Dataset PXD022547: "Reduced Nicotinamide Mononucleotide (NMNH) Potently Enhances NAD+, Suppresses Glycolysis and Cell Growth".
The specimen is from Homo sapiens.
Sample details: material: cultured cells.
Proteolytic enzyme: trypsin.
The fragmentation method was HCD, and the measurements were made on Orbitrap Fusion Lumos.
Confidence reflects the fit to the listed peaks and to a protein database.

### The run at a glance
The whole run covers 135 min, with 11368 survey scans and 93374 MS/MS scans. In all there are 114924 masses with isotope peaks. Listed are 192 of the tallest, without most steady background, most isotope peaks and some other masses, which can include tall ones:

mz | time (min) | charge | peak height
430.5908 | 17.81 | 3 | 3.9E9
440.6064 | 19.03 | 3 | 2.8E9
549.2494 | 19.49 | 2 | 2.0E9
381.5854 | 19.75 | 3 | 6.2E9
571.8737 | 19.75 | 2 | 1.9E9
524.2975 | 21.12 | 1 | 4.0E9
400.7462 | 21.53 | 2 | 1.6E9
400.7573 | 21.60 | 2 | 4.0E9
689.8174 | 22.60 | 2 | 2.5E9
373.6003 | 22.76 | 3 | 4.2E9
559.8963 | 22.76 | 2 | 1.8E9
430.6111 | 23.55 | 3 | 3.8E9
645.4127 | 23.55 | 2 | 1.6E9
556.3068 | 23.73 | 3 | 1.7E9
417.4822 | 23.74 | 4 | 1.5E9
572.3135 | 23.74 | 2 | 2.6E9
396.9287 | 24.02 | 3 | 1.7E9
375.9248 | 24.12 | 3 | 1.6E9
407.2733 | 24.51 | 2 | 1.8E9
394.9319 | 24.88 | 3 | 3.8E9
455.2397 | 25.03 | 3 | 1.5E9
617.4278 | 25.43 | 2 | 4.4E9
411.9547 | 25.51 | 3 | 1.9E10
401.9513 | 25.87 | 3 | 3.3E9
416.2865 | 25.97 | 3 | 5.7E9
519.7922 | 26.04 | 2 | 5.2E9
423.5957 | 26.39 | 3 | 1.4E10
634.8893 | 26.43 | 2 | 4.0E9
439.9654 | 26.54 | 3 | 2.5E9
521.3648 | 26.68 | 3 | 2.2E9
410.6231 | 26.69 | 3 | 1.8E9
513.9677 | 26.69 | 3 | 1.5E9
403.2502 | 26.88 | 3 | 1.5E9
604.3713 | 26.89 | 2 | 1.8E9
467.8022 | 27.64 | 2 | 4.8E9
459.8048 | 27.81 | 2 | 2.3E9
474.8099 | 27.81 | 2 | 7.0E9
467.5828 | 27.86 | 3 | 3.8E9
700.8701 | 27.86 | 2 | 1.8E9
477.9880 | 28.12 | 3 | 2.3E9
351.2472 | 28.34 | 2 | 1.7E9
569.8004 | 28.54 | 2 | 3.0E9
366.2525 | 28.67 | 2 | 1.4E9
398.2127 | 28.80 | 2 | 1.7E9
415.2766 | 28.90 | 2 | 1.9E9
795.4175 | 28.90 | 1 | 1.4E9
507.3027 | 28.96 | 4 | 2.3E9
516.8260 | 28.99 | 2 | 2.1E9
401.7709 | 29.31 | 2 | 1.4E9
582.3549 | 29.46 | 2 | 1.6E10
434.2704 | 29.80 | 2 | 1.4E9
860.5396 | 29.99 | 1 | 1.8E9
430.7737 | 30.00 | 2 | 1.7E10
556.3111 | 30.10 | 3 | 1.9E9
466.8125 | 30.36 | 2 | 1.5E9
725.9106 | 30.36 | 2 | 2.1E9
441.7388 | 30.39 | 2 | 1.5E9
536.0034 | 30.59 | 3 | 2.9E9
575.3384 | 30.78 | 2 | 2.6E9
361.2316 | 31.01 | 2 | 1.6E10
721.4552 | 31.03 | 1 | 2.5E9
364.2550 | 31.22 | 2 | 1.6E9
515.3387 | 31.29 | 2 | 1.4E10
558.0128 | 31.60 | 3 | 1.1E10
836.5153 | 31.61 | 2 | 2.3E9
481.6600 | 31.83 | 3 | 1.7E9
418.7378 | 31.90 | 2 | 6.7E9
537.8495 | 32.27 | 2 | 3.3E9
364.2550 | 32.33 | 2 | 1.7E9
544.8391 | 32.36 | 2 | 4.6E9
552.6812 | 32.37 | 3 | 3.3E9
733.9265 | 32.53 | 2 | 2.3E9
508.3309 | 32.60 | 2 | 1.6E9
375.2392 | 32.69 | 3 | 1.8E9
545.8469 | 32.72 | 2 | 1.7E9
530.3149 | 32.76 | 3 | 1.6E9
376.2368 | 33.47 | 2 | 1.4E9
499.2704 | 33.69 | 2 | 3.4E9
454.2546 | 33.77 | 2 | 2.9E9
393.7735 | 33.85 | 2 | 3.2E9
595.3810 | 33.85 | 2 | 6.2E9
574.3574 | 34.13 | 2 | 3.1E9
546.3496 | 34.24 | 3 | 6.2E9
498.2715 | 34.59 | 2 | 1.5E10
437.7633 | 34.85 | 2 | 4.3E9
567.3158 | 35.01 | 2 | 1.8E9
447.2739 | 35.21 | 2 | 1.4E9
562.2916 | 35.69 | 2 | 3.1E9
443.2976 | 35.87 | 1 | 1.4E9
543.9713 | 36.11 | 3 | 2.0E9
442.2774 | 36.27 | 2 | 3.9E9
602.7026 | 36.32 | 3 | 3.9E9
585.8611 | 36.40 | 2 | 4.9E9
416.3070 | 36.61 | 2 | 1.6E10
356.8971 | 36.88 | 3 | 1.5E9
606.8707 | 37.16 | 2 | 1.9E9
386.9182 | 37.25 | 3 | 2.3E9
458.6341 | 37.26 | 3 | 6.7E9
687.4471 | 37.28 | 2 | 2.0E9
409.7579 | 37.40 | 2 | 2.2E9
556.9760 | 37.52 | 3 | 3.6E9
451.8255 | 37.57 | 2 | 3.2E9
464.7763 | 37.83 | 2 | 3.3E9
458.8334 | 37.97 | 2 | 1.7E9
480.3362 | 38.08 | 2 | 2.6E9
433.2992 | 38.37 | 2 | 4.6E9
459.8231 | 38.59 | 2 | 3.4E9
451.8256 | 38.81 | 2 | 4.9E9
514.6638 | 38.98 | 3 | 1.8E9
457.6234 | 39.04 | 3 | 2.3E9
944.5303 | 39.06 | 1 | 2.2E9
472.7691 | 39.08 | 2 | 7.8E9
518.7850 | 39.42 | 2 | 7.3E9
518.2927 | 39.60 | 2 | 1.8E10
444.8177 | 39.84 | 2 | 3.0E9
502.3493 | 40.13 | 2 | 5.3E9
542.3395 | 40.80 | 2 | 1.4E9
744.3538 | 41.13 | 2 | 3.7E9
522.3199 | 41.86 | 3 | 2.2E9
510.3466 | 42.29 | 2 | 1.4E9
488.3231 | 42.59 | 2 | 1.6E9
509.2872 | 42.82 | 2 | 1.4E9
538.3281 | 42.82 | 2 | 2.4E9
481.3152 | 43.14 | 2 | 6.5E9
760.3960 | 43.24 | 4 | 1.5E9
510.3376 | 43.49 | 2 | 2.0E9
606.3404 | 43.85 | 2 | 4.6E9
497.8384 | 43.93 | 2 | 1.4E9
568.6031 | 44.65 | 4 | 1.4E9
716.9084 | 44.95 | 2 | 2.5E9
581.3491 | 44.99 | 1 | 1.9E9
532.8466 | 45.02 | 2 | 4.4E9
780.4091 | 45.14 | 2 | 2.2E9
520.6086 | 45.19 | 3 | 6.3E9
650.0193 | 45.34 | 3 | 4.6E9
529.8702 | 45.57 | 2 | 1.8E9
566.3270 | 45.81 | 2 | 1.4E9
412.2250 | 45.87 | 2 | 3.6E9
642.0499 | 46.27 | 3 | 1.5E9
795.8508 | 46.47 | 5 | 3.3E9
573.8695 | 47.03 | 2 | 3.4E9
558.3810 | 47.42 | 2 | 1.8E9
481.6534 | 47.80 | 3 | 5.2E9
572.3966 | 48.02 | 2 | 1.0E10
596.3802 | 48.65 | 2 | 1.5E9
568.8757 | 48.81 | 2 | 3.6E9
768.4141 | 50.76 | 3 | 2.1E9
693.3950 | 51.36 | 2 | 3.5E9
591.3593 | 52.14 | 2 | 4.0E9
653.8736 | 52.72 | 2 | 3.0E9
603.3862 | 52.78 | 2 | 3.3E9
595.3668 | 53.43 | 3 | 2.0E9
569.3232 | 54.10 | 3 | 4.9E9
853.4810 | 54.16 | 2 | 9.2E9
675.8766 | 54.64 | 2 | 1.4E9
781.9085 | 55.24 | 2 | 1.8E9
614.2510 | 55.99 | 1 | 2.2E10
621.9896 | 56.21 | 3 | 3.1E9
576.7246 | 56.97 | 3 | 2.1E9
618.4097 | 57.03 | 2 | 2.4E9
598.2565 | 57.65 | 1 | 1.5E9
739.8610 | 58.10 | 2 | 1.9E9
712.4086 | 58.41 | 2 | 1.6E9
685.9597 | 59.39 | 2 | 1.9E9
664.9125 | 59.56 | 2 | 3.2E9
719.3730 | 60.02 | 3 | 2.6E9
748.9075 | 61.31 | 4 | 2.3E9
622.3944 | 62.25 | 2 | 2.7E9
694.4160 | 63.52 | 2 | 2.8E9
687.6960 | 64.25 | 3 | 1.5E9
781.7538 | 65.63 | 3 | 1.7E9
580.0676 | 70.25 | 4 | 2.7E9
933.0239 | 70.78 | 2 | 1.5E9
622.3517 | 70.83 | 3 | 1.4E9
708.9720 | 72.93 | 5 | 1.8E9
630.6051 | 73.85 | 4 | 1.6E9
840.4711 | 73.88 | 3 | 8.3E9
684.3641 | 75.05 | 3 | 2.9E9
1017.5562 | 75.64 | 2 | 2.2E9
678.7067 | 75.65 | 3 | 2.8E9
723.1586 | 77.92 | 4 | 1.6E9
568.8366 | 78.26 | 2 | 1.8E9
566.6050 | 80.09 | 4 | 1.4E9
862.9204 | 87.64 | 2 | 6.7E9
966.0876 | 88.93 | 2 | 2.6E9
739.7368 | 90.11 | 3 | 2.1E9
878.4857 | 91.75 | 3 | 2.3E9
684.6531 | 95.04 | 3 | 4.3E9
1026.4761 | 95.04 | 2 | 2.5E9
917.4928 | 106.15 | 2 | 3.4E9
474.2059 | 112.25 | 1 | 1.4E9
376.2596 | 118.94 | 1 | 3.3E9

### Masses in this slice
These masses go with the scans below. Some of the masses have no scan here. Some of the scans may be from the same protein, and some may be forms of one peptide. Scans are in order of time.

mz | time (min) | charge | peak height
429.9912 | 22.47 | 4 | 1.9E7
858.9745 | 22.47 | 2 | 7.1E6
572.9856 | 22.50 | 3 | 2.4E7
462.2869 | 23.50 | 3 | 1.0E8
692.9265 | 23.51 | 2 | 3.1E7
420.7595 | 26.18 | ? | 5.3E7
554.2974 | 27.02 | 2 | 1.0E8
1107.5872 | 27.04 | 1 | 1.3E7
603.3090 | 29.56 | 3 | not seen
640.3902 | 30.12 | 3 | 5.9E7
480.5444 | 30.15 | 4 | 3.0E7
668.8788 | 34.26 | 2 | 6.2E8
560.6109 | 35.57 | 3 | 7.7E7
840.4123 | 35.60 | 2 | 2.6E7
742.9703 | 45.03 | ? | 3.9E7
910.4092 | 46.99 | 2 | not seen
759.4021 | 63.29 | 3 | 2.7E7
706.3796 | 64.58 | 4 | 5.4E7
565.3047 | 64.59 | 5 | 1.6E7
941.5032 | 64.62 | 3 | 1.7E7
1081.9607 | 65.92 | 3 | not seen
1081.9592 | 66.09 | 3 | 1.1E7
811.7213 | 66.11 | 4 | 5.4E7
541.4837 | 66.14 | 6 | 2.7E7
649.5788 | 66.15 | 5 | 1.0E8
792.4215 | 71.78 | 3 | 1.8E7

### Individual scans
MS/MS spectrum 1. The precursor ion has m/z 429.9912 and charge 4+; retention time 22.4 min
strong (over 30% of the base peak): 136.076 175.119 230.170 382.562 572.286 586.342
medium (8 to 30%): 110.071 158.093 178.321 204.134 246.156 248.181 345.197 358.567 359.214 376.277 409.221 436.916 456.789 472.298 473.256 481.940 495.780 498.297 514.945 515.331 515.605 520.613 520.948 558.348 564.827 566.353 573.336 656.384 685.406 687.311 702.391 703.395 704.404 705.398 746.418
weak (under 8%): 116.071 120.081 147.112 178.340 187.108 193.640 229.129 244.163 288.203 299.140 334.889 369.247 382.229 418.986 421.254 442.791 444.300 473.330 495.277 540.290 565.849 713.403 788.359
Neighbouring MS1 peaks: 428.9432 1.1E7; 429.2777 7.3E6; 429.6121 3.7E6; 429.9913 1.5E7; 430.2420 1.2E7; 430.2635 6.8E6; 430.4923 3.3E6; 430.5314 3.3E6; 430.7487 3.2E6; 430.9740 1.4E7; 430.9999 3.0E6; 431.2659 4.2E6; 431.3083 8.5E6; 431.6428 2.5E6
Fragment matches: 136.076 Y immonium; 158.093 y1-17; 175.119 y1; 193.640 b1^2; 229.129 y2-17; 230.170 whole tag; 246.156 y2; 382.562 b6^3; 409.221 y3; 436.916 b7^3; 456.789 b4-17^2; 514.945 b9^3; 564.827 b6-17^2; 572.286 y4; 573.336 b6^2; 687.311 y5; 788.359 y6
Leading candidate: (+229.16)-REGK(+229.16)TDYYAR
Estimated confidence: almost certain, 99%
Protein: Large ribosomal subunit protein uL18 (RPL5, P46777)

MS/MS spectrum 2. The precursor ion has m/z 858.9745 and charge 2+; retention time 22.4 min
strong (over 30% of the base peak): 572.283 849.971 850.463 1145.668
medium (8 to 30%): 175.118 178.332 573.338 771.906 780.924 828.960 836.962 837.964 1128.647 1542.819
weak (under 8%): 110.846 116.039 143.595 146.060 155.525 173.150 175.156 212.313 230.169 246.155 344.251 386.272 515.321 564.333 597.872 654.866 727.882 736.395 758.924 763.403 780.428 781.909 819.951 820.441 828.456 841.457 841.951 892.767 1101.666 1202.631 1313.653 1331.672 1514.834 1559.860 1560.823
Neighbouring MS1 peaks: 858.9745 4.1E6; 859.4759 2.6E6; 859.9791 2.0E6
Same neutral mass as scan 1, in a different charge state and at about the same time. Shared peaks include scan 1's b6^2, y1, y2 and y4.
Fragment matches: 175.118 y1; 230.169 whole tag; 246.155 y2; 386.272 b1; 515.321 b2; 564.333 b6-18^2; 572.283 y4; 573.338 b6^2; 654.866 b7^2; 727.882 b8-17^2; 736.395 b8^2; 763.403 b9-17^2; 771.906 b9^2; 849.971 parent-18^2; 850.463 parent-17^2; 1128.647 b6-17; 1145.668 b6; 1202.631 y8; 1313.653 y9-18; 1331.672 y9; 1514.834 a9; 1542.819 b9
Leading candidate: (+229.16)-REGK(+229.16)TDYYAR
Estimated confidence: almost certain, 99%
Protein: Large ribosomal subunit protein uL18 (RPL5, P46777)

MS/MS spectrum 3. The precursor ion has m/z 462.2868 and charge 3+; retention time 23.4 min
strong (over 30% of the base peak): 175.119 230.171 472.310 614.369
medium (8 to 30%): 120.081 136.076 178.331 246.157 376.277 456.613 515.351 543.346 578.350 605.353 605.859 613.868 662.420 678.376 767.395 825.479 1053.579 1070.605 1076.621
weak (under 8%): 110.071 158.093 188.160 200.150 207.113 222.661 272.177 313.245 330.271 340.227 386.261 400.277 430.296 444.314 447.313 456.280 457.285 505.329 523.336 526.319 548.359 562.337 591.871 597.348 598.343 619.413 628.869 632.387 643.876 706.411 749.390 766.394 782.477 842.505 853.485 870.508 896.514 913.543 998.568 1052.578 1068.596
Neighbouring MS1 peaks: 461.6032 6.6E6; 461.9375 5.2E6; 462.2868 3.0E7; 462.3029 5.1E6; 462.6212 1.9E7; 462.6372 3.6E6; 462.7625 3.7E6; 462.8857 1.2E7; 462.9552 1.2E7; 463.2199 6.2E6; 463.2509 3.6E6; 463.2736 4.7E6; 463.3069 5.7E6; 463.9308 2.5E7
Fragment matches: 120.081 F immonium; 136.076 Y immonium; 158.093 y1-17; 175.119 y1; 230.171 whole tag; 272.177 b3^2; 340.227 y3^2; 444.314 a2; 456.280 parent-18^3; 456.613 parent-17^3; 472.310 b2; 515.351 a3; 526.319 b3-17; 543.346 b3; 662.420 y3-17; 706.411 b4; 825.479 y4-17; 842.505 y4; 853.485 b5; 896.514 y5-17; 913.543 y5
Leading candidate: NK(+229.16)AYFK(+229.16)R
Estimated confidence: highly likely, 95%
Protein: Large ribosomal subunit protein uL18 (RPL5, P46777)

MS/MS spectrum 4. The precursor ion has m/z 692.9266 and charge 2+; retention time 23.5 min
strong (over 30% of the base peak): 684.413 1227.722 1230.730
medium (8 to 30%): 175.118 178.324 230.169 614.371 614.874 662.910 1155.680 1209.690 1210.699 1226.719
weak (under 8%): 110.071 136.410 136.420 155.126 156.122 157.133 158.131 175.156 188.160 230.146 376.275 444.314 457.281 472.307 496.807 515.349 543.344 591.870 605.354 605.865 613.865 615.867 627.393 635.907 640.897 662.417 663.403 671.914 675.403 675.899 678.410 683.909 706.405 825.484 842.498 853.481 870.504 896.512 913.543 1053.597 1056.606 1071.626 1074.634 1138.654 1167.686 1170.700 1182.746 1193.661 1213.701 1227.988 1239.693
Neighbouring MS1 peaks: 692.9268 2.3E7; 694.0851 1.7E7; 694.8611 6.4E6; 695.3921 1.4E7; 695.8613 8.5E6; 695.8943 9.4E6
Same neutral mass as scan 3, at another charge and at about the same time. Shared peaks include scan 3's b2, b3, b4, b5, y1, y4 and y5.
Fragment matches: 175.118 y1; 230.169 whole tag; 444.314 a2; 457.281 y5^2; 472.307 b2; 515.349 a3; 543.344 b3; 605.865 b6^2; 627.393 y6-17^2; 635.907 y6^2; 662.417 y3-17; 678.410 a4; 683.909 parent-18^2; 684.413 parent-17^2; 706.405 b4; 825.484 y4-17; 842.498 y4; 853.481 b5; 896.512 y5-17; 913.543 y5
Leading candidate: NK(+229.16)AYFK(+229.16)R
Estimated confidence: almost certain, 98%
Protein: Large ribosomal subunit protein uL18 (RPL5, P46777)

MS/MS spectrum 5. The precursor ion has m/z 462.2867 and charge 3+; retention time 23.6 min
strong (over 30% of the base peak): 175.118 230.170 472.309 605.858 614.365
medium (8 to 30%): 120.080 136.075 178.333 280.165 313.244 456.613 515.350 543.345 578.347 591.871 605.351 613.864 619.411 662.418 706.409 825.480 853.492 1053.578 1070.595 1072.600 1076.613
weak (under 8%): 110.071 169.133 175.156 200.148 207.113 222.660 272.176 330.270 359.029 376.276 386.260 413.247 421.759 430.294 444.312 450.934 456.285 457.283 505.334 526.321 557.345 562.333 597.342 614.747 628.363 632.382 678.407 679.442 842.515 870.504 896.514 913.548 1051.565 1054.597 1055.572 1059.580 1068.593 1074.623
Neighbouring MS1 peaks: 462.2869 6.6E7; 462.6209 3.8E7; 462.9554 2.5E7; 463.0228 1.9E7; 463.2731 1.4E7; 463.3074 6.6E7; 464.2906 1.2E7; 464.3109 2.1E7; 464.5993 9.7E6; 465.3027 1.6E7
Same precursor as scan 3 and at about the same time. Shared peaks include that scan's b2, b3, b3^2, b4, y1, y4 and y5.
Fragment matches: 120.080 F immonium; 136.075 Y immonium; 175.118 y1; 230.170 whole tag; 272.176 b3^2; 413.247 y4-17^2; 421.759 y4^2; 444.312 a2; 456.285 parent-18^3; 456.613 parent-17^3; 457.283 y5^2; 472.309 b2; 515.350 a3; 526.321 b3-17; 543.345 b3; 662.418 y3-17; 679.442 y3; 706.409 b4; 825.480 y4-17; 842.515 y4; 896.514 y5-17; 913.548 y5
Leading candidate: NK(+229.16)AYFK(+229.16)R
Estimated confidence: highly likely, 95%
Protein: Large ribosomal subunit protein uL18 (RPL5, P46777)

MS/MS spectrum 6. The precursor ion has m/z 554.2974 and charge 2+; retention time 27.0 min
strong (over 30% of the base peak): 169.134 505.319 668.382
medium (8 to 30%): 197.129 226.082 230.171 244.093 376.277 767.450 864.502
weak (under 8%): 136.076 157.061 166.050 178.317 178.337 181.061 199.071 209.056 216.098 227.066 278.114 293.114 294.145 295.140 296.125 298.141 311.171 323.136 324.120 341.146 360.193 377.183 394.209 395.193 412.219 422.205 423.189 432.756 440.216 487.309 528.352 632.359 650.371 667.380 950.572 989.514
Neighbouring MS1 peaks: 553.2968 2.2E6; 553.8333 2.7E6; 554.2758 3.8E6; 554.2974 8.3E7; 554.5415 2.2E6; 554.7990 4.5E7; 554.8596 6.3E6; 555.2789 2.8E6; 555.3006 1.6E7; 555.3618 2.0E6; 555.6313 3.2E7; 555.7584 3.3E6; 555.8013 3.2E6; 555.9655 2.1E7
Fragment matches: 136.076 Y immonium; 169.134 int(PV-28); 197.129 int(PV); 216.098 a2; 226.082 b2-18; 227.066 b2-17; 230.171 whole tag; 244.093 b2; 293.114 int(YE); 311.171 int(NPV); 323.136 b3-18; 324.120 b3-17; 341.146 b3; 360.193 int(PVY); 376.277 y1; 412.219 a4; 422.205 b4-18; 423.189 b4-17; 432.756 y5^2; 440.216 b4; 487.309 y2-18; 505.319 y2; 650.371 y3-18; 668.382 y3; 767.450 y4; 864.502 y5
Leading candidate: ENPVYEK(+229.16)
Estimated confidence: almost certain, 99%
Protein: Large ribosomal subunit protein uL18 (RPL5, P46777)

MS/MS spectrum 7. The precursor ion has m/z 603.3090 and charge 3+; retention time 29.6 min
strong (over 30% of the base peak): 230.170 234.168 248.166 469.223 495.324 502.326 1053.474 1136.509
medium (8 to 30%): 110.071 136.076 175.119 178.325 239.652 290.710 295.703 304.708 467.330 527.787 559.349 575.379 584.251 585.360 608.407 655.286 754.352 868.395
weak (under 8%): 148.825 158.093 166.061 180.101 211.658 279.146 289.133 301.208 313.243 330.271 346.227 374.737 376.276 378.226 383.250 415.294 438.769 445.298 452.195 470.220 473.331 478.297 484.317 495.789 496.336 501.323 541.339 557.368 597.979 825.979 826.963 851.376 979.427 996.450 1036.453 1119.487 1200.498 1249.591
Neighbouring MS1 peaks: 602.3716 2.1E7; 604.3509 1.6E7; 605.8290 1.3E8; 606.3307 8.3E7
Fragment matches: 110.071 H immonium; 136.076 Y immonium; 158.093 y1-17; 175.119 y1; 230.170 whole tag; 239.652 b2-17^2; 248.166 b2^2; 289.133 y2-17; 295.703 b3-18^2; 304.708 b3^2; 330.271 a1; 378.226 b4^2; 452.195 y3-17; 467.330 a2; 469.223 y3; 478.297 b2-17; 495.324 b2; 527.787 b7^2; 584.251 y4; 608.407 b3; 655.286 y5; 754.352 y6; 851.376 y7-17; 868.395 y7; 979.427 y8-17; 996.450 y8; 1036.453 y9-17; 1053.474 y9; 1136.509 y10-64; 1249.591 y11-64
Leading candidate: (+229.16)-KHIM(+15.99)GQNVADYMR
Estimated confidence: highly likely, 85%
Alternative assignments: K(+229.16)HIM(+15.99)GQNVADYMR, less likely, 10%
Protein: Large ribosomal subunit protein uL18 (RPL5, P46777)

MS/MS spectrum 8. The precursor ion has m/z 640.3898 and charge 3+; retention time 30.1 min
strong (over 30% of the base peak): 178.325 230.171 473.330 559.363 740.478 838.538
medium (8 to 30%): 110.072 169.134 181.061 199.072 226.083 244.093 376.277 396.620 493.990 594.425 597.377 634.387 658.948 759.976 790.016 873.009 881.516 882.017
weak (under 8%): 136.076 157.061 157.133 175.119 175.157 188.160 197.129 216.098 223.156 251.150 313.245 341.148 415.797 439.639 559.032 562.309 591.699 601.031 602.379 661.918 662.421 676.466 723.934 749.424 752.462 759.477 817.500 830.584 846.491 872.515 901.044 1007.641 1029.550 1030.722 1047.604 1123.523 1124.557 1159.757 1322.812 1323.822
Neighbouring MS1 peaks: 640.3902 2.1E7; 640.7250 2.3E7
Relative to scan 6, this peptide measures about 811.57 Da heavier. Shared peaks include scan 6's b2, b3 and y1. Shifted by that mass, divided by the ion's charge: scan 6's y5^2 to 838.538 (y8^2 here).
Fragment matches: 136.076 Y immonium; 216.098 a2; 226.083 b2-18; 230.171 whole tag; 244.093 b2; 341.148 b3; 376.277 y1; 415.797 y3^2; 473.330 y2; 559.363 y8^3; 594.425 y4^2; 597.377 y9^3; 634.387 parent-18^3; 658.948 y5^2; 723.934 b8^2; 740.478 y6^2; 790.016 y7^2; 830.584 y3; 838.538 y8^2; 846.491 int(PVYEK(+229.16))
Leading candidate: ENPVYEK(+229.16)K(+229.16)PK(+229.16)
Estimated confidence: almost certain, 99%
Protein: Large ribosomal subunit protein uL18 (RPL5, P46777)

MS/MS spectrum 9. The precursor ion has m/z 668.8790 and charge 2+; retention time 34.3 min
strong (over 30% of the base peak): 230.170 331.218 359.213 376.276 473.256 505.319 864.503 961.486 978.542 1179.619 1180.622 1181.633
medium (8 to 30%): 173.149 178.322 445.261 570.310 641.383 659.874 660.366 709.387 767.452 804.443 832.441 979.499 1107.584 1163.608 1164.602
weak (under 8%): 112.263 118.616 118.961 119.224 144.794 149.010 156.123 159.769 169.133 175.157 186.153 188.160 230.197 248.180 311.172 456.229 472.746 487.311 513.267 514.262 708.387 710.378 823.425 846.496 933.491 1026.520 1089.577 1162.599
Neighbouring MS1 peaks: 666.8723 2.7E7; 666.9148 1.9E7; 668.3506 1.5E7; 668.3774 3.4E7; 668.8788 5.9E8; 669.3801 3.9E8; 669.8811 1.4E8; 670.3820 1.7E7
Relative to scan 6, the neutral mass is about 229.16 Da heavier. Recurring here: scan 6's y1, y2, y4 and y5. Shifted by that mass: that scan's b2 to 473.256, b3 to 570.310.
Fragment matches: 230.170 whole tag; 311.172 int(NPV); 331.218 a1; 359.213 b1; 376.276 y1; 445.261 a2; 456.229 b2-17; 473.256 b2; 487.311 y2-18; 505.319 y2; 570.310 b3; 659.874 parent-18^2; 660.366 parent-17^2; 767.452 y4; 804.443 a5; 832.441 b5; 846.496 y5-18; 864.503 y5; 933.491 a6; 961.486 b6; 978.542 y6
Leading candidate: (+229.16)-ENPVYEK(+229.16)
Estimated confidence: highly likely, 95%
Protein: Large ribosomal subunit protein uL18 (RPL5, P46777)

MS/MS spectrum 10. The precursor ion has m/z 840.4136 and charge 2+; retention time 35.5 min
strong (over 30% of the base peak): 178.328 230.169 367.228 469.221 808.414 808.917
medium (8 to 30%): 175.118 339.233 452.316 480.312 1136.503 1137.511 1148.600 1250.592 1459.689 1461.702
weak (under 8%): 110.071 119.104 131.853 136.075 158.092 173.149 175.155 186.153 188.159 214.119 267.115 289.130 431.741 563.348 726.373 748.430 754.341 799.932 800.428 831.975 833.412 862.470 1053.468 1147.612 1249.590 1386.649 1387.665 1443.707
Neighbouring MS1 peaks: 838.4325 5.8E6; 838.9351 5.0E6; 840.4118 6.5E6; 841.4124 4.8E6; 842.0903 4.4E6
Compared with scan 7, this peptide measures about 128.09 Da lighter. The peaks in common include that scan's y1, y3 and y9. Shifted by that mass: scan 7's b2 to 367.228 (b1 here), b3 to 480.312 (b2 here).
Fragment matches: 110.071 H immonium; 136.075 Y immonium; 158.092 y1-17; 175.118 y1; 230.169 whole tag; 289.130 y2-17; 339.233 a1; 367.228 b1; 452.316 a2; 469.221 y3; 480.312 b2; 563.348 b3-64; 748.430 b5-64; 808.414 parent-64^2; 862.470 b6-64; 1053.468 y9; 1136.503 y10-64; 1137.511 y10-64 iso1; 1249.590 y11-64
Leading candidate: (+229.16)-HIM(+15.99)GQNVADYMR
Estimated confidence: almost certain, 99%
Protein: Large ribosomal subunit protein uL18 (RPL5, P46777)

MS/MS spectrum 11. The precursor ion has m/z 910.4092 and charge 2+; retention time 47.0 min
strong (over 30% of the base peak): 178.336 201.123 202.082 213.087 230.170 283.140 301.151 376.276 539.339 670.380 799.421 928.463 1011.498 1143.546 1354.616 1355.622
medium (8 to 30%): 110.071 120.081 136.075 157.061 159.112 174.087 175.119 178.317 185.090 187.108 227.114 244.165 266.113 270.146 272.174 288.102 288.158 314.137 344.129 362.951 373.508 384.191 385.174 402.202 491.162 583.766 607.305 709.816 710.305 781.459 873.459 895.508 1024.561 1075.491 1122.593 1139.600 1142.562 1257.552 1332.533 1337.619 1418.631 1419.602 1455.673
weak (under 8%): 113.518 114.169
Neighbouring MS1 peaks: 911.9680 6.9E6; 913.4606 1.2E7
Fragment matches: 136.075 Y immonium; 174.087 a2; 202.082 b2; 230.170 whole tag; 270.146 int(SVT-18); 283.140 b3-18; 288.158 int(SVT); 301.151 b3; 314.137 int(TPD); 344.129 int(PDM); 376.276 y1; 384.191 b4-18; 385.174 b4-17; 402.202 b4; 491.162 int(PDMM(+15.99)); 539.339 y2; 670.380 y3; 709.816 y9^2; 799.421 y4; 928.463 y5; 1011.498 y6-64; 1075.491 y6; 1354.616 y9-64; 1418.631 y9; 1455.673 y10-64
Leading candidate: NSVTPDMM(+15.99)EEMYK(+229.16)
Estimated confidence: highly likely, 95%
Protein: Large ribosomal subunit protein uL18 (RPL5, P46777)

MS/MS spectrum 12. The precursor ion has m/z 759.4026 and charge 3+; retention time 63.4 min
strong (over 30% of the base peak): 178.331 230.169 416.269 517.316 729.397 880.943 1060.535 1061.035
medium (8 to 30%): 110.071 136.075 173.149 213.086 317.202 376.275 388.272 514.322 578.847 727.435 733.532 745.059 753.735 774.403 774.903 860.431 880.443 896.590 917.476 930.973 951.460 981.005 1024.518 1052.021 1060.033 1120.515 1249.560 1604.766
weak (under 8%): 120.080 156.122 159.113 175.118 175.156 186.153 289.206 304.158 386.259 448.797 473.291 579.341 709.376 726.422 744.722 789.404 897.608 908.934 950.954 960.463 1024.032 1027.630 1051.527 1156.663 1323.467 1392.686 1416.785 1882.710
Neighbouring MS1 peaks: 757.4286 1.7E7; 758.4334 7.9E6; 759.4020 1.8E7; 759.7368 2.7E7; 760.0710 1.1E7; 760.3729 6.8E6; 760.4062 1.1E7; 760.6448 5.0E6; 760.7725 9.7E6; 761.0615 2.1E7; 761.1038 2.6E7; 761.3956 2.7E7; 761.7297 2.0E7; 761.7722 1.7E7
Fragment matches: 136.075 Y immonium; 230.169 whole tag; 289.206 a1; 317.202 b1; 376.275 y1; 388.272 a2; 416.269 b2; 448.797 y3^2; 514.322 y4^2; 517.316 b3; 578.847 y5^2; 729.397 b5; 733.532 y2; 753.735 parent-17^3; 774.403 y8^2; 774.903 y8^2 iso1; 860.431 b6; 880.443 y10^2; 880.943 y10^2 iso1; 896.590 y3; 930.973 y11^2; 950.954 b12^2; 951.460 b12^2 iso1; 1027.630 y4; 1120.515 b8; 1156.663 y5; 1249.560 b9
Leading candidate: (+229.16)-SVTPDMMEEMYK(+229.16)K(+229.16)
Estimated confidence: almost certain, 99%
Protein: Large ribosomal subunit protein uL18 (RPL5, P46777)

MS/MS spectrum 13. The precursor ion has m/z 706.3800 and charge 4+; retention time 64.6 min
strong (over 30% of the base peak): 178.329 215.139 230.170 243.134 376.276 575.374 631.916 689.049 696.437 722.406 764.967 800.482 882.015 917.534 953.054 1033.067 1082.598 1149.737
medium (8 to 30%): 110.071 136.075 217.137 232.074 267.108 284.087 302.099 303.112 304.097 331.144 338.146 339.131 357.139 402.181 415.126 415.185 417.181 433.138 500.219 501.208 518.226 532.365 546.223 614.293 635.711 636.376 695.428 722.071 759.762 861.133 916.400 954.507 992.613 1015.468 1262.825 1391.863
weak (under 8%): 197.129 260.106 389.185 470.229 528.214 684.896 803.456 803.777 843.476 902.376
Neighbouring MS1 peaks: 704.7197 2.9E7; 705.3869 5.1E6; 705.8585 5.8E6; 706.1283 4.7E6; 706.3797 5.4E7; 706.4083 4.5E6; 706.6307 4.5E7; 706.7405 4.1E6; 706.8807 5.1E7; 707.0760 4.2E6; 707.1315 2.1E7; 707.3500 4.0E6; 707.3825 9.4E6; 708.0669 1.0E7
Fragment matches: 110.071 H immonium; 136.075 Y immonium; 215.139 a2; 230.170 whole tag; 232.074 int(C(+57.02)A); 243.134 b2; 260.106 int(VC(+57.02)); 267.108 int(HE); 284.087 int(EGD-18); 302.099 int(EGD); 303.112 int(C(+57.02)AA); 304.097 int(GDM); 331.144 int(VC(+57.02)A); 338.146 int(AHE); 376.276 y1; 402.181 int(VC(+57.02)AA); 415.185 b4; 417.181 int(GDMI); 433.138 int(EGDM); 501.208 int(YAHE); 518.226 a5; 528.214 b5-18; 532.365 y3; 546.223 b5; 575.374 y6^2; 631.916 y7^2; 635.711 y13^3; 689.049 y14^3; 695.428 y4; 696.437 y8^2; 722.071 y15^3; 722.406 y15^3 iso1; 759.762 y16^3; 764.967 y9^2; 800.482 y10^2; 882.015 y11^2; 917.534 y12^2; 953.054 y13^2; 1033.067 y14^2; 1082.598 y15^2; 1149.737 y6; 1262.825 y7; 1391.863 y8
Leading candidate: IEGDMIVC(+57.02)AAYAHELPK(+229.16)YGVK(+229.16)
Estimated confidence: almost certain, 99%
Protein: Large ribosomal subunit protein uL18 (RPL5, P46777)

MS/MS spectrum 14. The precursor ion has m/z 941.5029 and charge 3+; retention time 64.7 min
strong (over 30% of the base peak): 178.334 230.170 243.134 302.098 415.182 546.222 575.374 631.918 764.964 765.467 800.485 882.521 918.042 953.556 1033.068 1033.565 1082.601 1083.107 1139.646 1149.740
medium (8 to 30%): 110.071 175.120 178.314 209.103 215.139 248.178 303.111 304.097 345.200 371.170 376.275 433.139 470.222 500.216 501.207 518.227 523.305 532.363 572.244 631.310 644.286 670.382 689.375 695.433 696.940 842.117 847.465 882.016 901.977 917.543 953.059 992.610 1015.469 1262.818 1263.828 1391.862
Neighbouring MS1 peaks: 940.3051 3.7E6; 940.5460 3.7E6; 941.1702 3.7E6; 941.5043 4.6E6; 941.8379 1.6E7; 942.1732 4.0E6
The same neutral mass as scan 13, at another charge and at about the same time. Shared peaks include that scan's y8, y9^2, y10^2, y11^2, y12^2, y13^2, y14^2 and y15^2.
Fragment matches: 110.071 H immonium; 209.103 int(AH); 215.139 a2; 230.170 whole tag; 243.134 b2; 302.098 int(EGD); 303.111 int(C(+57.02)AA); 304.097 int(GDM); 376.275 y1; 415.182 b4; 433.139 int(EGDM); 501.207 int(YAHE); 518.227 a5; 532.363 y3; 546.222 b5; 575.374 y6^2; 631.918 y7^2; 695.433 y4; 764.964 y9^2; 765.467 y9^2 iso1; 800.485 y10^2; 882.016 y11^2; 917.543 y12^2; 953.059 y13^2; 1033.068 y14^2; 1082.601 y15^2; 1083.107 y15^2 iso1; 1149.740 y6; 1262.818 y7; 1263.828 y7 iso1; 1391.862 y8
Leading candidate: IEGDMIVC(+57.02)AAYAHELPK(+229.16)YGVK(+229.16)
Estimated confidence: almost certain, 99%
Protein: Large ribosomal subunit protein uL18 (RPL5, P46777)

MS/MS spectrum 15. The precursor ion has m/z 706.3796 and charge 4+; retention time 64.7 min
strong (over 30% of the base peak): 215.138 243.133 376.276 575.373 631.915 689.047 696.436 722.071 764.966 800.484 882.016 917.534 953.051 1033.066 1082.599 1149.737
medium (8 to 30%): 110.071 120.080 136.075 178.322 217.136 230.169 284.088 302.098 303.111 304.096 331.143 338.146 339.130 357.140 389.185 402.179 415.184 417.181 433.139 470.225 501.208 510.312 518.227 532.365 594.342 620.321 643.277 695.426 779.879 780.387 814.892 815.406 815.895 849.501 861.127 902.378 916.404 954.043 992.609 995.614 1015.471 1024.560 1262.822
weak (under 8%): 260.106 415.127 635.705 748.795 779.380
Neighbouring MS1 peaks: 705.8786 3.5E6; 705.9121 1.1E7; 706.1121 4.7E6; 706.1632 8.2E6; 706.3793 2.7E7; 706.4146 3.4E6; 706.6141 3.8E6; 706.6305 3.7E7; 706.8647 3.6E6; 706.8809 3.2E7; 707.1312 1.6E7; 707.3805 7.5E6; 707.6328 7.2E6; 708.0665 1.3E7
The same precursor as scan 13 and at about the same time. Shared peaks include scan 13's y11^2, y12^2, y13^2, y13^3, y14^2, y14^3, y15^2 and y15^3.
Fragment matches: 110.071 H immonium; 136.075 Y immonium; 215.138 a2; 230.169 whole tag; 243.133 b2; 260.106 int(VC(+57.02)); 284.088 int(EGD-18); 302.098 int(EGD); 303.111 int(C(+57.02)AA); 304.096 int(GDM); 331.143 int(VC(+57.02)A); 338.146 int(AHE); 376.276 y1; 402.179 int(VC(+57.02)AA); 415.184 b4; 417.181 int(GDMI); 433.139 int(EGDM); 501.208 int(YAHE); 510.312 y9^3; 532.365 y3; 575.373 y6^2; 631.915 y7^2; 635.705 y13^3; 689.047 y14^3; 695.426 y4; 696.436 y8^2; 722.071 y15^3; 764.966 y9^2; 800.484 y10^2; 882.016 y11^2; 917.534 y12^2; 953.051 y13^2; 1024.560 y14-17^2; 1033.066 y14^2; 1082.599 y15^2; 1149.737 y6; 1262.822 y7
Leading candidate: IEGDMIVC(+57.02)AAYAHELPK(+229.16)YGVK(+229.16)
Estimated confidence: almost certain, 99%
Protein: Large ribosomal subunit protein uL18 (RPL5, P46777)

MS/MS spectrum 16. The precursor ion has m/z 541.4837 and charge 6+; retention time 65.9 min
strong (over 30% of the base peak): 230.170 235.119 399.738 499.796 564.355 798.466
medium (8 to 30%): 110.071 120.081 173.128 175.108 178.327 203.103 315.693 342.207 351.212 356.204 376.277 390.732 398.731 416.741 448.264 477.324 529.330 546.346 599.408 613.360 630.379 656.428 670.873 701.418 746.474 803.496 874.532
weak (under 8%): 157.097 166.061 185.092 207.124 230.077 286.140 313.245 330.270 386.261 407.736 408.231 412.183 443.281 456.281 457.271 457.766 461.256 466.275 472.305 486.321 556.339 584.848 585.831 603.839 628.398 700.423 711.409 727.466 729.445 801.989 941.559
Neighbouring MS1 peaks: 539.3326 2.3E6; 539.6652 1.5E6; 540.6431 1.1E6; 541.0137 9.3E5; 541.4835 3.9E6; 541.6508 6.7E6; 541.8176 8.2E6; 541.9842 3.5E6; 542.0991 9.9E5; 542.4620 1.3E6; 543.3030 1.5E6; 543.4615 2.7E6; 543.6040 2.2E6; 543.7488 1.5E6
Fragment matches: 110.071 H immonium; 120.081 F immonium; 175.108 a2; 185.092 b2-18; 203.103 b2; 207.124 int(PH-28); 230.077 int(DGG); 230.170 whole tag; 235.119 int(PH); 286.140 b3-18; 342.207 y4-18^2; 351.212 y4^2; 376.277 y1; 390.732 y5-18^2; 399.738 y5^2; 407.736 b6-18^2; 408.231 b6-17^2; 416.741 b6^2; 456.281 y6^2; 457.271 b7-18^2; 457.766 b7-17^2; 466.275 b7^2; 472.305 int(NK(+229.16)); 477.324 y2; 486.321 int(K(+229.16)GA); 499.796 y7^2; 529.330 int(GNK(+229.16)); 546.346 y3-18; 556.339 y8^2; 564.355 y3; 584.848 y9^2; 599.408 int(GALK(+229.16)); 603.839 b10^2; 613.360 y10^2; 628.398 int(GNK(+229.16)V); 630.379 int(TGNK(+229.16)); 670.873 y11^2; 701.418 y4; 711.409 y12-18^2; 798.466 y5
Leading candidate: TTTGNK(+229.16)VFGALK(+229.16)GAVDGGLSIPHSTK(+229.16)
Estimated confidence: almost certain, 99%
Protein: Large ribosomal subunit protein uL18 (RPL5, P46777)

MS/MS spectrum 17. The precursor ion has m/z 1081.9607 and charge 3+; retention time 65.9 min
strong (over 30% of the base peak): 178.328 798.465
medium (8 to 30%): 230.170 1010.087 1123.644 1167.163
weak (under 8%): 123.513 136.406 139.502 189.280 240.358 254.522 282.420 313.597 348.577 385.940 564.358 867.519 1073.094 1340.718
Fragment matches: 230.170 whole tag; 564.358 y3; 798.465 y5; 867.519 b13^2; 1010.087 b16^2; 1123.644 b19^2; 1167.163 b20^2; 1340.718 y11
Leading candidate: TTTGNK(+229.16)VFGALK(+229.16)GAVDGGLSIPHSTK(+229.16)
Estimated confidence: highly likely, 90%
Protein: Large ribosomal subunit protein uL18 (RPL5, P46777)

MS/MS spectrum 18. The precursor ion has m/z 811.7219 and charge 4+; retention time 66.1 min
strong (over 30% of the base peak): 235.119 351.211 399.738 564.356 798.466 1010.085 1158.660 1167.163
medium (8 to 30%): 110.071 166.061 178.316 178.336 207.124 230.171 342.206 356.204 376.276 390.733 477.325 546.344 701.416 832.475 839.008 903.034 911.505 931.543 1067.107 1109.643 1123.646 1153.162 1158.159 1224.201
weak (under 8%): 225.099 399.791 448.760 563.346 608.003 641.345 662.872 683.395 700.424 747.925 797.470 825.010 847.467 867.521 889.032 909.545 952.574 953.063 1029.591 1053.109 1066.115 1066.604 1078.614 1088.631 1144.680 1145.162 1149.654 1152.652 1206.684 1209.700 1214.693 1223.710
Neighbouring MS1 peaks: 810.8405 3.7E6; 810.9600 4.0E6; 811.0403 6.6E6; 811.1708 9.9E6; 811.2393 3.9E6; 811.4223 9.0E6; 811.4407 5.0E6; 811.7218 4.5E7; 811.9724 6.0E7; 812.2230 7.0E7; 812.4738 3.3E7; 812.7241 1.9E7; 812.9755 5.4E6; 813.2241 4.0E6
The same neutral mass as scan 16, in a different charge state and at about the same time. Recurring here: that scan's y1, y2, y3, y4, y4^2, y5 and y5^2.
Fragment matches: 110.071 H immonium; 207.124 int(PH-28); 225.099 int(HS); 230.171 whole tag; 235.119 int(PH); 342.206 y4-18^2; 351.211 y4^2; 376.276 y1; 390.733 y5-18^2; 399.738 y5^2; 477.325 y2; 546.344 y3-18; 564.356 y3; 701.416 y4; 798.466 y5; 832.475 b6; 839.008 b12^2; 867.521 b13^2; 903.034 b14^2; 931.543 b7; 952.574 b15^2; 1010.085 b16^2; 1029.591 b17-18^2; 1067.107 b18^2; 1078.614 b8; 1123.646 b19^2; 1158.159 b20-18^2; 1158.660 b20-17^2; 1167.163 b20^2; 1214.693 b21-18^2; 1223.710 b21^2; 1224.201 b21^2 iso1
Leading candidate: TTTGNK(+229.16)VFGALK(+229.16)GAVDGGLSIPHSTK(+229.16)
Estimated confidence: almost certain, 99%
Protein: Large ribosomal subunit protein uL18 (RPL5, P46777)

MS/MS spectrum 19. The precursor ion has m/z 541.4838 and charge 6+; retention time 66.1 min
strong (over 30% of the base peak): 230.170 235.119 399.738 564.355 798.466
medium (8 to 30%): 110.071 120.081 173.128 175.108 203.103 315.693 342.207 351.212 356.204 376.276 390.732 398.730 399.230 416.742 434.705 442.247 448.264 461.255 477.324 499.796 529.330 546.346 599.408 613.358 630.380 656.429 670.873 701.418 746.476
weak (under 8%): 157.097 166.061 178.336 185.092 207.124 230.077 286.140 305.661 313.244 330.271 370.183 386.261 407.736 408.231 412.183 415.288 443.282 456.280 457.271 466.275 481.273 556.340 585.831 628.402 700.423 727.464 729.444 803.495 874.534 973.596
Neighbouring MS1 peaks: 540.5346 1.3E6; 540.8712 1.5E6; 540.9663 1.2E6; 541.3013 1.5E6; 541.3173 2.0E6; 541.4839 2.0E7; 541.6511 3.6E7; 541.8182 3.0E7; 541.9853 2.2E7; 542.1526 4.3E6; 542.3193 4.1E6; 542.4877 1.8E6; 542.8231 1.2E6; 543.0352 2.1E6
The same precursor as scan 16 and at about the same time. Shared peaks include scan 16's y4^2, y5, y5^2, y6^2, y7^2, y8^2, y10^2 and y11^2.
Fragment matches: 110.071 H immonium; 120.081 F immonium; 175.108 a2; 185.092 b2-18; 203.103 b2; 207.124 int(PH-28); 230.077 int(DGG); 230.170 whole tag; 235.119 int(PH); 286.140 b3-18; 342.207 y4-18^2; 351.212 y4^2; 376.276 y1; 390.732 y5-18^2; 399.738 y5^2; 407.736 b6-18^2; 408.231 b6-17^2; 415.288 int(K(+229.16)G); 416.742 b6^2; 456.280 y6^2; 457.271 b7-18^2; 466.275 b7^2; 477.324 y2; 499.796 y7^2; 529.330 int(GNK(+229.16)); 546.346 y3-18; 556.340 y8^2; 564.355 y3; 599.408 int(GALK(+229.16)); 613.358 y10^2; 628.402 int(GNK(+229.16)V); 630.380 int(TGNK(+229.16)); 670.873 y11^2; 701.418 y4; 798.466 y5
Leading candidate: TTTGNK(+229.16)VFGALK(+229.16)GAVDGGLSIPHSTK(+229.16)
Estimated confidence: almost certain, 99%
Protein: Large ribosomal subunit protein uL18 (RPL5, P46777)

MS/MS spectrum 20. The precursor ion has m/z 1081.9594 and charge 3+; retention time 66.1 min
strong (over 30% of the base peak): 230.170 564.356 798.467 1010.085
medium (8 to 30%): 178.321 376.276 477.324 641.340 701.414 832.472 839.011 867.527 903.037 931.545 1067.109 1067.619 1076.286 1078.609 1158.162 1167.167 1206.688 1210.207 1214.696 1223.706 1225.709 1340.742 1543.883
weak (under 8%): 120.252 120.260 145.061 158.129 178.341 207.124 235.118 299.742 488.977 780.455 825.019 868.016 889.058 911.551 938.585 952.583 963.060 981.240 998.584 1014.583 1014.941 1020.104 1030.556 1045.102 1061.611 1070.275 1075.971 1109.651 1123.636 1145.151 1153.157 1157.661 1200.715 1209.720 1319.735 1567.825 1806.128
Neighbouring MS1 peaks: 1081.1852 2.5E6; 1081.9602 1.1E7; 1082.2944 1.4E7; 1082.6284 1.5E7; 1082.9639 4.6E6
The same neutral mass as scan 18, at another charge and at about the same time. The peaks in common include scan 18's b18^2, b20^2, b21^2, y1, y2, y3, y4 and y5.
Fragment matches: 207.124 int(PH-28); 230.170 whole tag; 235.118 int(PH); 376.276 y1; 477.324 y2; 564.356 y3; 701.414 y4; 780.455 y5-18; 798.467 y5; 832.472 b6; 839.011 b12^2; 867.527 b13^2; 903.037 b14^2; 911.551 y6; 931.545 b7; 963.060 y15^2; 998.584 y7; 1010.085 b16^2; 1067.109 b18^2; 1067.619 b18^2 iso1; 1076.286 parent-17^3; 1078.609 b8; 1158.162 b20-18^2; 1167.167 b20^2; 1214.696 b21-18^2; 1223.706 b21^2; 1225.709 y10; 1340.742 y11
Leading candidate: TTTGNK(+229.16)VFGALK(+229.16)GAVDGGLSIPHSTK(+229.16)
Estimated confidence: almost certain, 99%
Protein: Large ribosomal subunit protein uL18 (RPL5, P46777)

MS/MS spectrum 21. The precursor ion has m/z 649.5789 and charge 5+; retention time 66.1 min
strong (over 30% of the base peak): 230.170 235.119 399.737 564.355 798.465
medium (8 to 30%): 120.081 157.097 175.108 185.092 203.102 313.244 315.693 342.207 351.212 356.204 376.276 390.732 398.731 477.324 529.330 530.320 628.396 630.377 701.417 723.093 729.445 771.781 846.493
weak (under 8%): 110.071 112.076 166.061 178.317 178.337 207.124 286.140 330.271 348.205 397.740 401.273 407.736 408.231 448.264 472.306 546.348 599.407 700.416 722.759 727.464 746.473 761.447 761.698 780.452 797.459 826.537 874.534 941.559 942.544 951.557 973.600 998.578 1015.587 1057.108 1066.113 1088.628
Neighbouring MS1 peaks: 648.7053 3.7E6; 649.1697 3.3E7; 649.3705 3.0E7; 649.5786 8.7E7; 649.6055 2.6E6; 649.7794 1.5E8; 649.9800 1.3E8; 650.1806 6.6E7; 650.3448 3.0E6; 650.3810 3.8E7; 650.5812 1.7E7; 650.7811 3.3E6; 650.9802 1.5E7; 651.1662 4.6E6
The same neutral mass as scan 18, in a different charge state and at about the same time. Recurring here: scan 18's y1, y2, y3, y4, y4^2, y5 and y5^2.
Fragment matches: 110.071 H immonium; 120.081 F immonium; 175.108 a2; 185.092 b2-18; 203.102 b2; 207.124 int(PH-28); 230.170 whole tag; 235.119 int(PH); 286.140 b3-18; 342.207 y4-18^2; 348.205 int(IPH); 351.212 y4^2; 376.276 y1; 390.732 y5-18^2; 399.737 y5^2; 407.736 b6-18^2; 408.231 b6-17^2; 472.306 int(NK(+229.16)); 477.324 y2; 529.330 int(GNK(+229.16)); 546.348 y3-18; 564.355 y3; 599.407 int(GALK(+229.16)); 628.396 int(GNK(+229.16)V); 630.377 int(TGNK(+229.16)); 701.417 y4; 722.759 y18^3; 723.093 y18^3 iso1; 771.781 y19^3; 780.452 y5-18; 798.465 y5; 998.578 y7
Leading candidate: TTTGNK(+229.16)VFGALK(+229.16)GAVDGGLSIPHSTK(+229.16)
Estimated confidence: highly likely, 90%
Protein: Large ribosomal subunit protein uL18 (RPL5, P46777)

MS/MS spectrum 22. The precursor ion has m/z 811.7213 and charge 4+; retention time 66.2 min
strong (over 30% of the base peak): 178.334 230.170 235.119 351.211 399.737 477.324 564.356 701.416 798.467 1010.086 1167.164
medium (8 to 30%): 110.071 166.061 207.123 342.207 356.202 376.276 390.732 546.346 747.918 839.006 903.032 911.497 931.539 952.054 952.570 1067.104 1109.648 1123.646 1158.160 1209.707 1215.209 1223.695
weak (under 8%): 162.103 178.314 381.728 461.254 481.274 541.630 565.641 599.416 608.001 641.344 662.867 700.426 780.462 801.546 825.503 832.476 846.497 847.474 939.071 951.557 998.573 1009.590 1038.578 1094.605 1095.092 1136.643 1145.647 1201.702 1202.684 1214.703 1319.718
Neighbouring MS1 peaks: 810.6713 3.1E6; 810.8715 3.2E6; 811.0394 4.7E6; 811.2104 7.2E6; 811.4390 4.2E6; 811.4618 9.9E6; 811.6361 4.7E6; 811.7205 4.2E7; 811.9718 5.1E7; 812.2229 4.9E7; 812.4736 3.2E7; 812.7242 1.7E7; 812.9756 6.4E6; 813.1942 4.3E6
Same neutral mass as scan 20, at another charge and at about the same time. Recurring here: that scan's b20^2, b21^2, y1, y2, y3, y4, y5 and y7.
Fragment matches: 110.071 H immonium; 207.123 int(PH-28); 230.170 whole tag; 235.119 int(PH); 342.207 y4-18^2; 351.211 y4^2; 376.276 y1; 390.732 y5-18^2; 399.737 y5^2; 477.324 y2; 546.346 y3-18; 564.356 y3; 701.416 y4; 780.462 y5-18; 798.467 y5; 832.476 b6; 839.006 b12^2; 903.032 b14^2; 931.539 b7; 952.570 b15^2; 998.573 y7; 1010.086 b16^2; 1067.104 b18^2; 1123.646 b19^2; 1158.160 b20-18^2; 1167.164 b20^2; 1214.703 b21-18^2; 1215.209 b21-18^2 iso1; 1223.695 b21^2
Leading candidate: TTTGNK(+229.16)VFGALK(+229.16)GAVDGGLSIPHSTK(+229.16)
Estimated confidence: almost certain, 99%
Protein: Large ribosomal subunit protein uL18 (RPL5, P46777)

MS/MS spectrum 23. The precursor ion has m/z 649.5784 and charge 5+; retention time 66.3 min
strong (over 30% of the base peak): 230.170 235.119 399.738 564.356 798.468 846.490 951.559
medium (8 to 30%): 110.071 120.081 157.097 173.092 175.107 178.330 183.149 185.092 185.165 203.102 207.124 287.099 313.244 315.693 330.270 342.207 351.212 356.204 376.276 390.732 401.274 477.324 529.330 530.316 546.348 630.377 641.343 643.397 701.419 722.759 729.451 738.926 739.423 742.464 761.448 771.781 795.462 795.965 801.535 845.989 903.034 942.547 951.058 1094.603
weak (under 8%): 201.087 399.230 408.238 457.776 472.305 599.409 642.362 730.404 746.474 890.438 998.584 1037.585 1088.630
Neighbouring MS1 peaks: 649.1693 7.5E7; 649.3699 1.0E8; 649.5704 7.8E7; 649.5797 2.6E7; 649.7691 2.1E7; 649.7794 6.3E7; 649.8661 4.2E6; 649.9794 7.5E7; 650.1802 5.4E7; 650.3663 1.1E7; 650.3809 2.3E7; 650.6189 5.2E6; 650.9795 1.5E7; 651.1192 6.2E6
Same neutral mass as scan 22, at another charge and at about the same time. Shared peaks include scan 22's y1, y2, y3, y4, y4^2, y5, y5^2 and y7.
Fragment matches: 110.071 H immonium; 120.081 F immonium; 175.107 a2; 185.092 b2-18; 203.102 b2; 207.124 int(PH-28); 230.170 whole tag; 235.119 int(PH); 342.207 y4-18^2; 351.212 y4^2; 376.276 y1; 390.732 y5-18^2; 399.738 y5^2; 477.324 y2; 529.330 int(GNK(+229.16)); 546.348 y3-18; 564.356 y3; 599.409 int(GALK(+229.16)); 630.377 int(TGNK(+229.16)); 701.419 y4; 722.759 y18^3; 771.781 y19^3; 798.468 y5; 903.034 b14^2; 998.584 y7
Leading candidate: TTTGNK(+229.16)VFGALK(+229.16)GAVDGGLSIPHSTK(+229.16)
Estimated confidence: highly likely, 90%
Protein: Large ribosomal subunit protein uL18 (RPL5, P46777)

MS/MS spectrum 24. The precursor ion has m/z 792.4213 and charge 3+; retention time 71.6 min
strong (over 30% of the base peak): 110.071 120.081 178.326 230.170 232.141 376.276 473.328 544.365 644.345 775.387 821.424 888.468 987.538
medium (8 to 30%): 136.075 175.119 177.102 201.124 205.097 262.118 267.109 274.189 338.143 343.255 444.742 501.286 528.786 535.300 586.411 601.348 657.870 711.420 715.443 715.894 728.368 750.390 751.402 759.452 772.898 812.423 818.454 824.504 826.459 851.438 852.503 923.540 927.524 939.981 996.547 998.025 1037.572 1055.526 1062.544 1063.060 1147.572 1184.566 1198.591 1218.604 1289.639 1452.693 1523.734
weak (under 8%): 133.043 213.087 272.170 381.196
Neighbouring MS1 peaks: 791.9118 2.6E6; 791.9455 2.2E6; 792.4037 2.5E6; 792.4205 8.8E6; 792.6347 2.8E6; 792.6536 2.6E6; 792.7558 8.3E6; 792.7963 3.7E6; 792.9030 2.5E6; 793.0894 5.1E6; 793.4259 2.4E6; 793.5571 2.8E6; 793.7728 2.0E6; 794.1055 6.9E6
Fragment matches: 110.071 H immonium; 133.043 C(cam) immonium; 136.075 Y immonium; 230.170 whole tag; 338.143 int(AHE); 343.255 b1; 376.276 y1; 473.328 y2; 535.300 y7-17^2; 586.411 y3; 644.345 b4; 715.443 y4; 775.387 b5; 852.503 y5; 888.468 b6; 923.540 y6; 987.538 b7; 1147.572 b8; 1218.604 b9; 1289.639 b10; 1452.693 b11; 1523.734 b12
Leading candidate: (+229.16)-IEGDMIVC(+57.02)AAYAHELPK(+229.16)
Estimated confidence: almost certain, 99%
Protein: Large ribosomal subunit protein uL18 (RPL5, P46777)

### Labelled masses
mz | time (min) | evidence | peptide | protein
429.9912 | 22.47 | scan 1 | (+229.16)-REGK(+229.16)TDYYAR | RPL5
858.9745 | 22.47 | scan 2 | (+229.16)-REGK(+229.16)TDYYAR | RPL5
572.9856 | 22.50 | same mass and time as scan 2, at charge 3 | (+229.16)-REGK(+229.16)TDYYAR | RPL5
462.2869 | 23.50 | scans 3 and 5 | NK(+229.16)AYFK(+229.16)R | RPL5
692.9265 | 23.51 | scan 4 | NK(+229.16)AYFK(+229.16)R | RPL5
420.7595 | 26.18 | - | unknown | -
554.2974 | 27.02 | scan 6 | ENPVYEK(+229.16) | RPL5
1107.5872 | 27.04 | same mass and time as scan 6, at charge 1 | ENPVYEK(+229.16) | RPL5
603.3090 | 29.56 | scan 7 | (+229.16)-KHIM(+15.99)GQNVADYMR (site uncertain) | RPL5
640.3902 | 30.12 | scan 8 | ENPVYEK(+229.16)K(+229.16)PK(+229.16) | RPL5
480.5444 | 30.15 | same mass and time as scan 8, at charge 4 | ENPVYEK(+229.16)K(+229.16)PK(+229.16) | RPL5
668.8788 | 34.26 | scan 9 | (+229.16)-ENPVYEK(+229.16) | RPL5
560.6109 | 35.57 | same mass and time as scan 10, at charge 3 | (+229.16)-HIM(+15.99)GQNVADYMR | RPL5
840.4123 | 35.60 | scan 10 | (+229.16)-HIM(+15.99)GQNVADYMR | RPL5
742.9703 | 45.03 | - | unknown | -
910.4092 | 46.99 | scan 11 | NSVTPDMM(+15.99)EEMYK(+229.16) | RPL5
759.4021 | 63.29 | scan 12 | (+229.16)-SVTPDMMEEMYK(+229.16)K(+229.16) | RPL5
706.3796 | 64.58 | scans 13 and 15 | IEGDMIVC(+57.02)AAYAHELPK(+229.16)YGVK(+229.16) | RPL5
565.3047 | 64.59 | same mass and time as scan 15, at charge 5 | IEGDMIVC(+57.02)AAYAHELPK(+229.16)YGVK(+229.16) | RPL5
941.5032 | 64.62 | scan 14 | IEGDMIVC(+57.02)AAYAHELPK(+229.16)YGVK(+229.16) | RPL5
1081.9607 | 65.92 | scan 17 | TTTGNK(+229.16)VFGALK(+229.16)GAVDGGLSIPHSTK(+229.16) | RPL5
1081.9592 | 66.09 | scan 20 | TTTGNK(+229.16)VFGALK(+229.16)GAVDGGLSIPHSTK(+229.16) | RPL5
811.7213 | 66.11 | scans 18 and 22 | TTTGNK(+229.16)VFGALK(+229.16)GAVDGGLSIPHSTK(+229.16) | RPL5
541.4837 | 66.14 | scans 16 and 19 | TTTGNK(+229.16)VFGALK(+229.16)GAVDGGLSIPHSTK(+229.16) | RPL5
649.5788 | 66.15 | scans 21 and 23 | TTTGNK(+229.16)VFGALK(+229.16)GAVDGGLSIPHSTK(+229.16) | RPL5
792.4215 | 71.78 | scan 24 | (+229.16)-IEGDMIVC(+57.02)AAYAHELPK(+229.16) | RPL5

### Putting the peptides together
- Scans 1, 2, 3, 4, 5, 6, 7, 8, 9, 10, 11, 12, 13, 14, 15, 16, 17, 18, 19, 20, 21, 22, 23 and 24: 11 peptides of Large ribosomal subunit protein uL18 (RPL5, P46777). These scans cover residues 9-15, 24-33, 69-89, 153-178, 197-209, 229-242 and 249-258 of its 297 residues.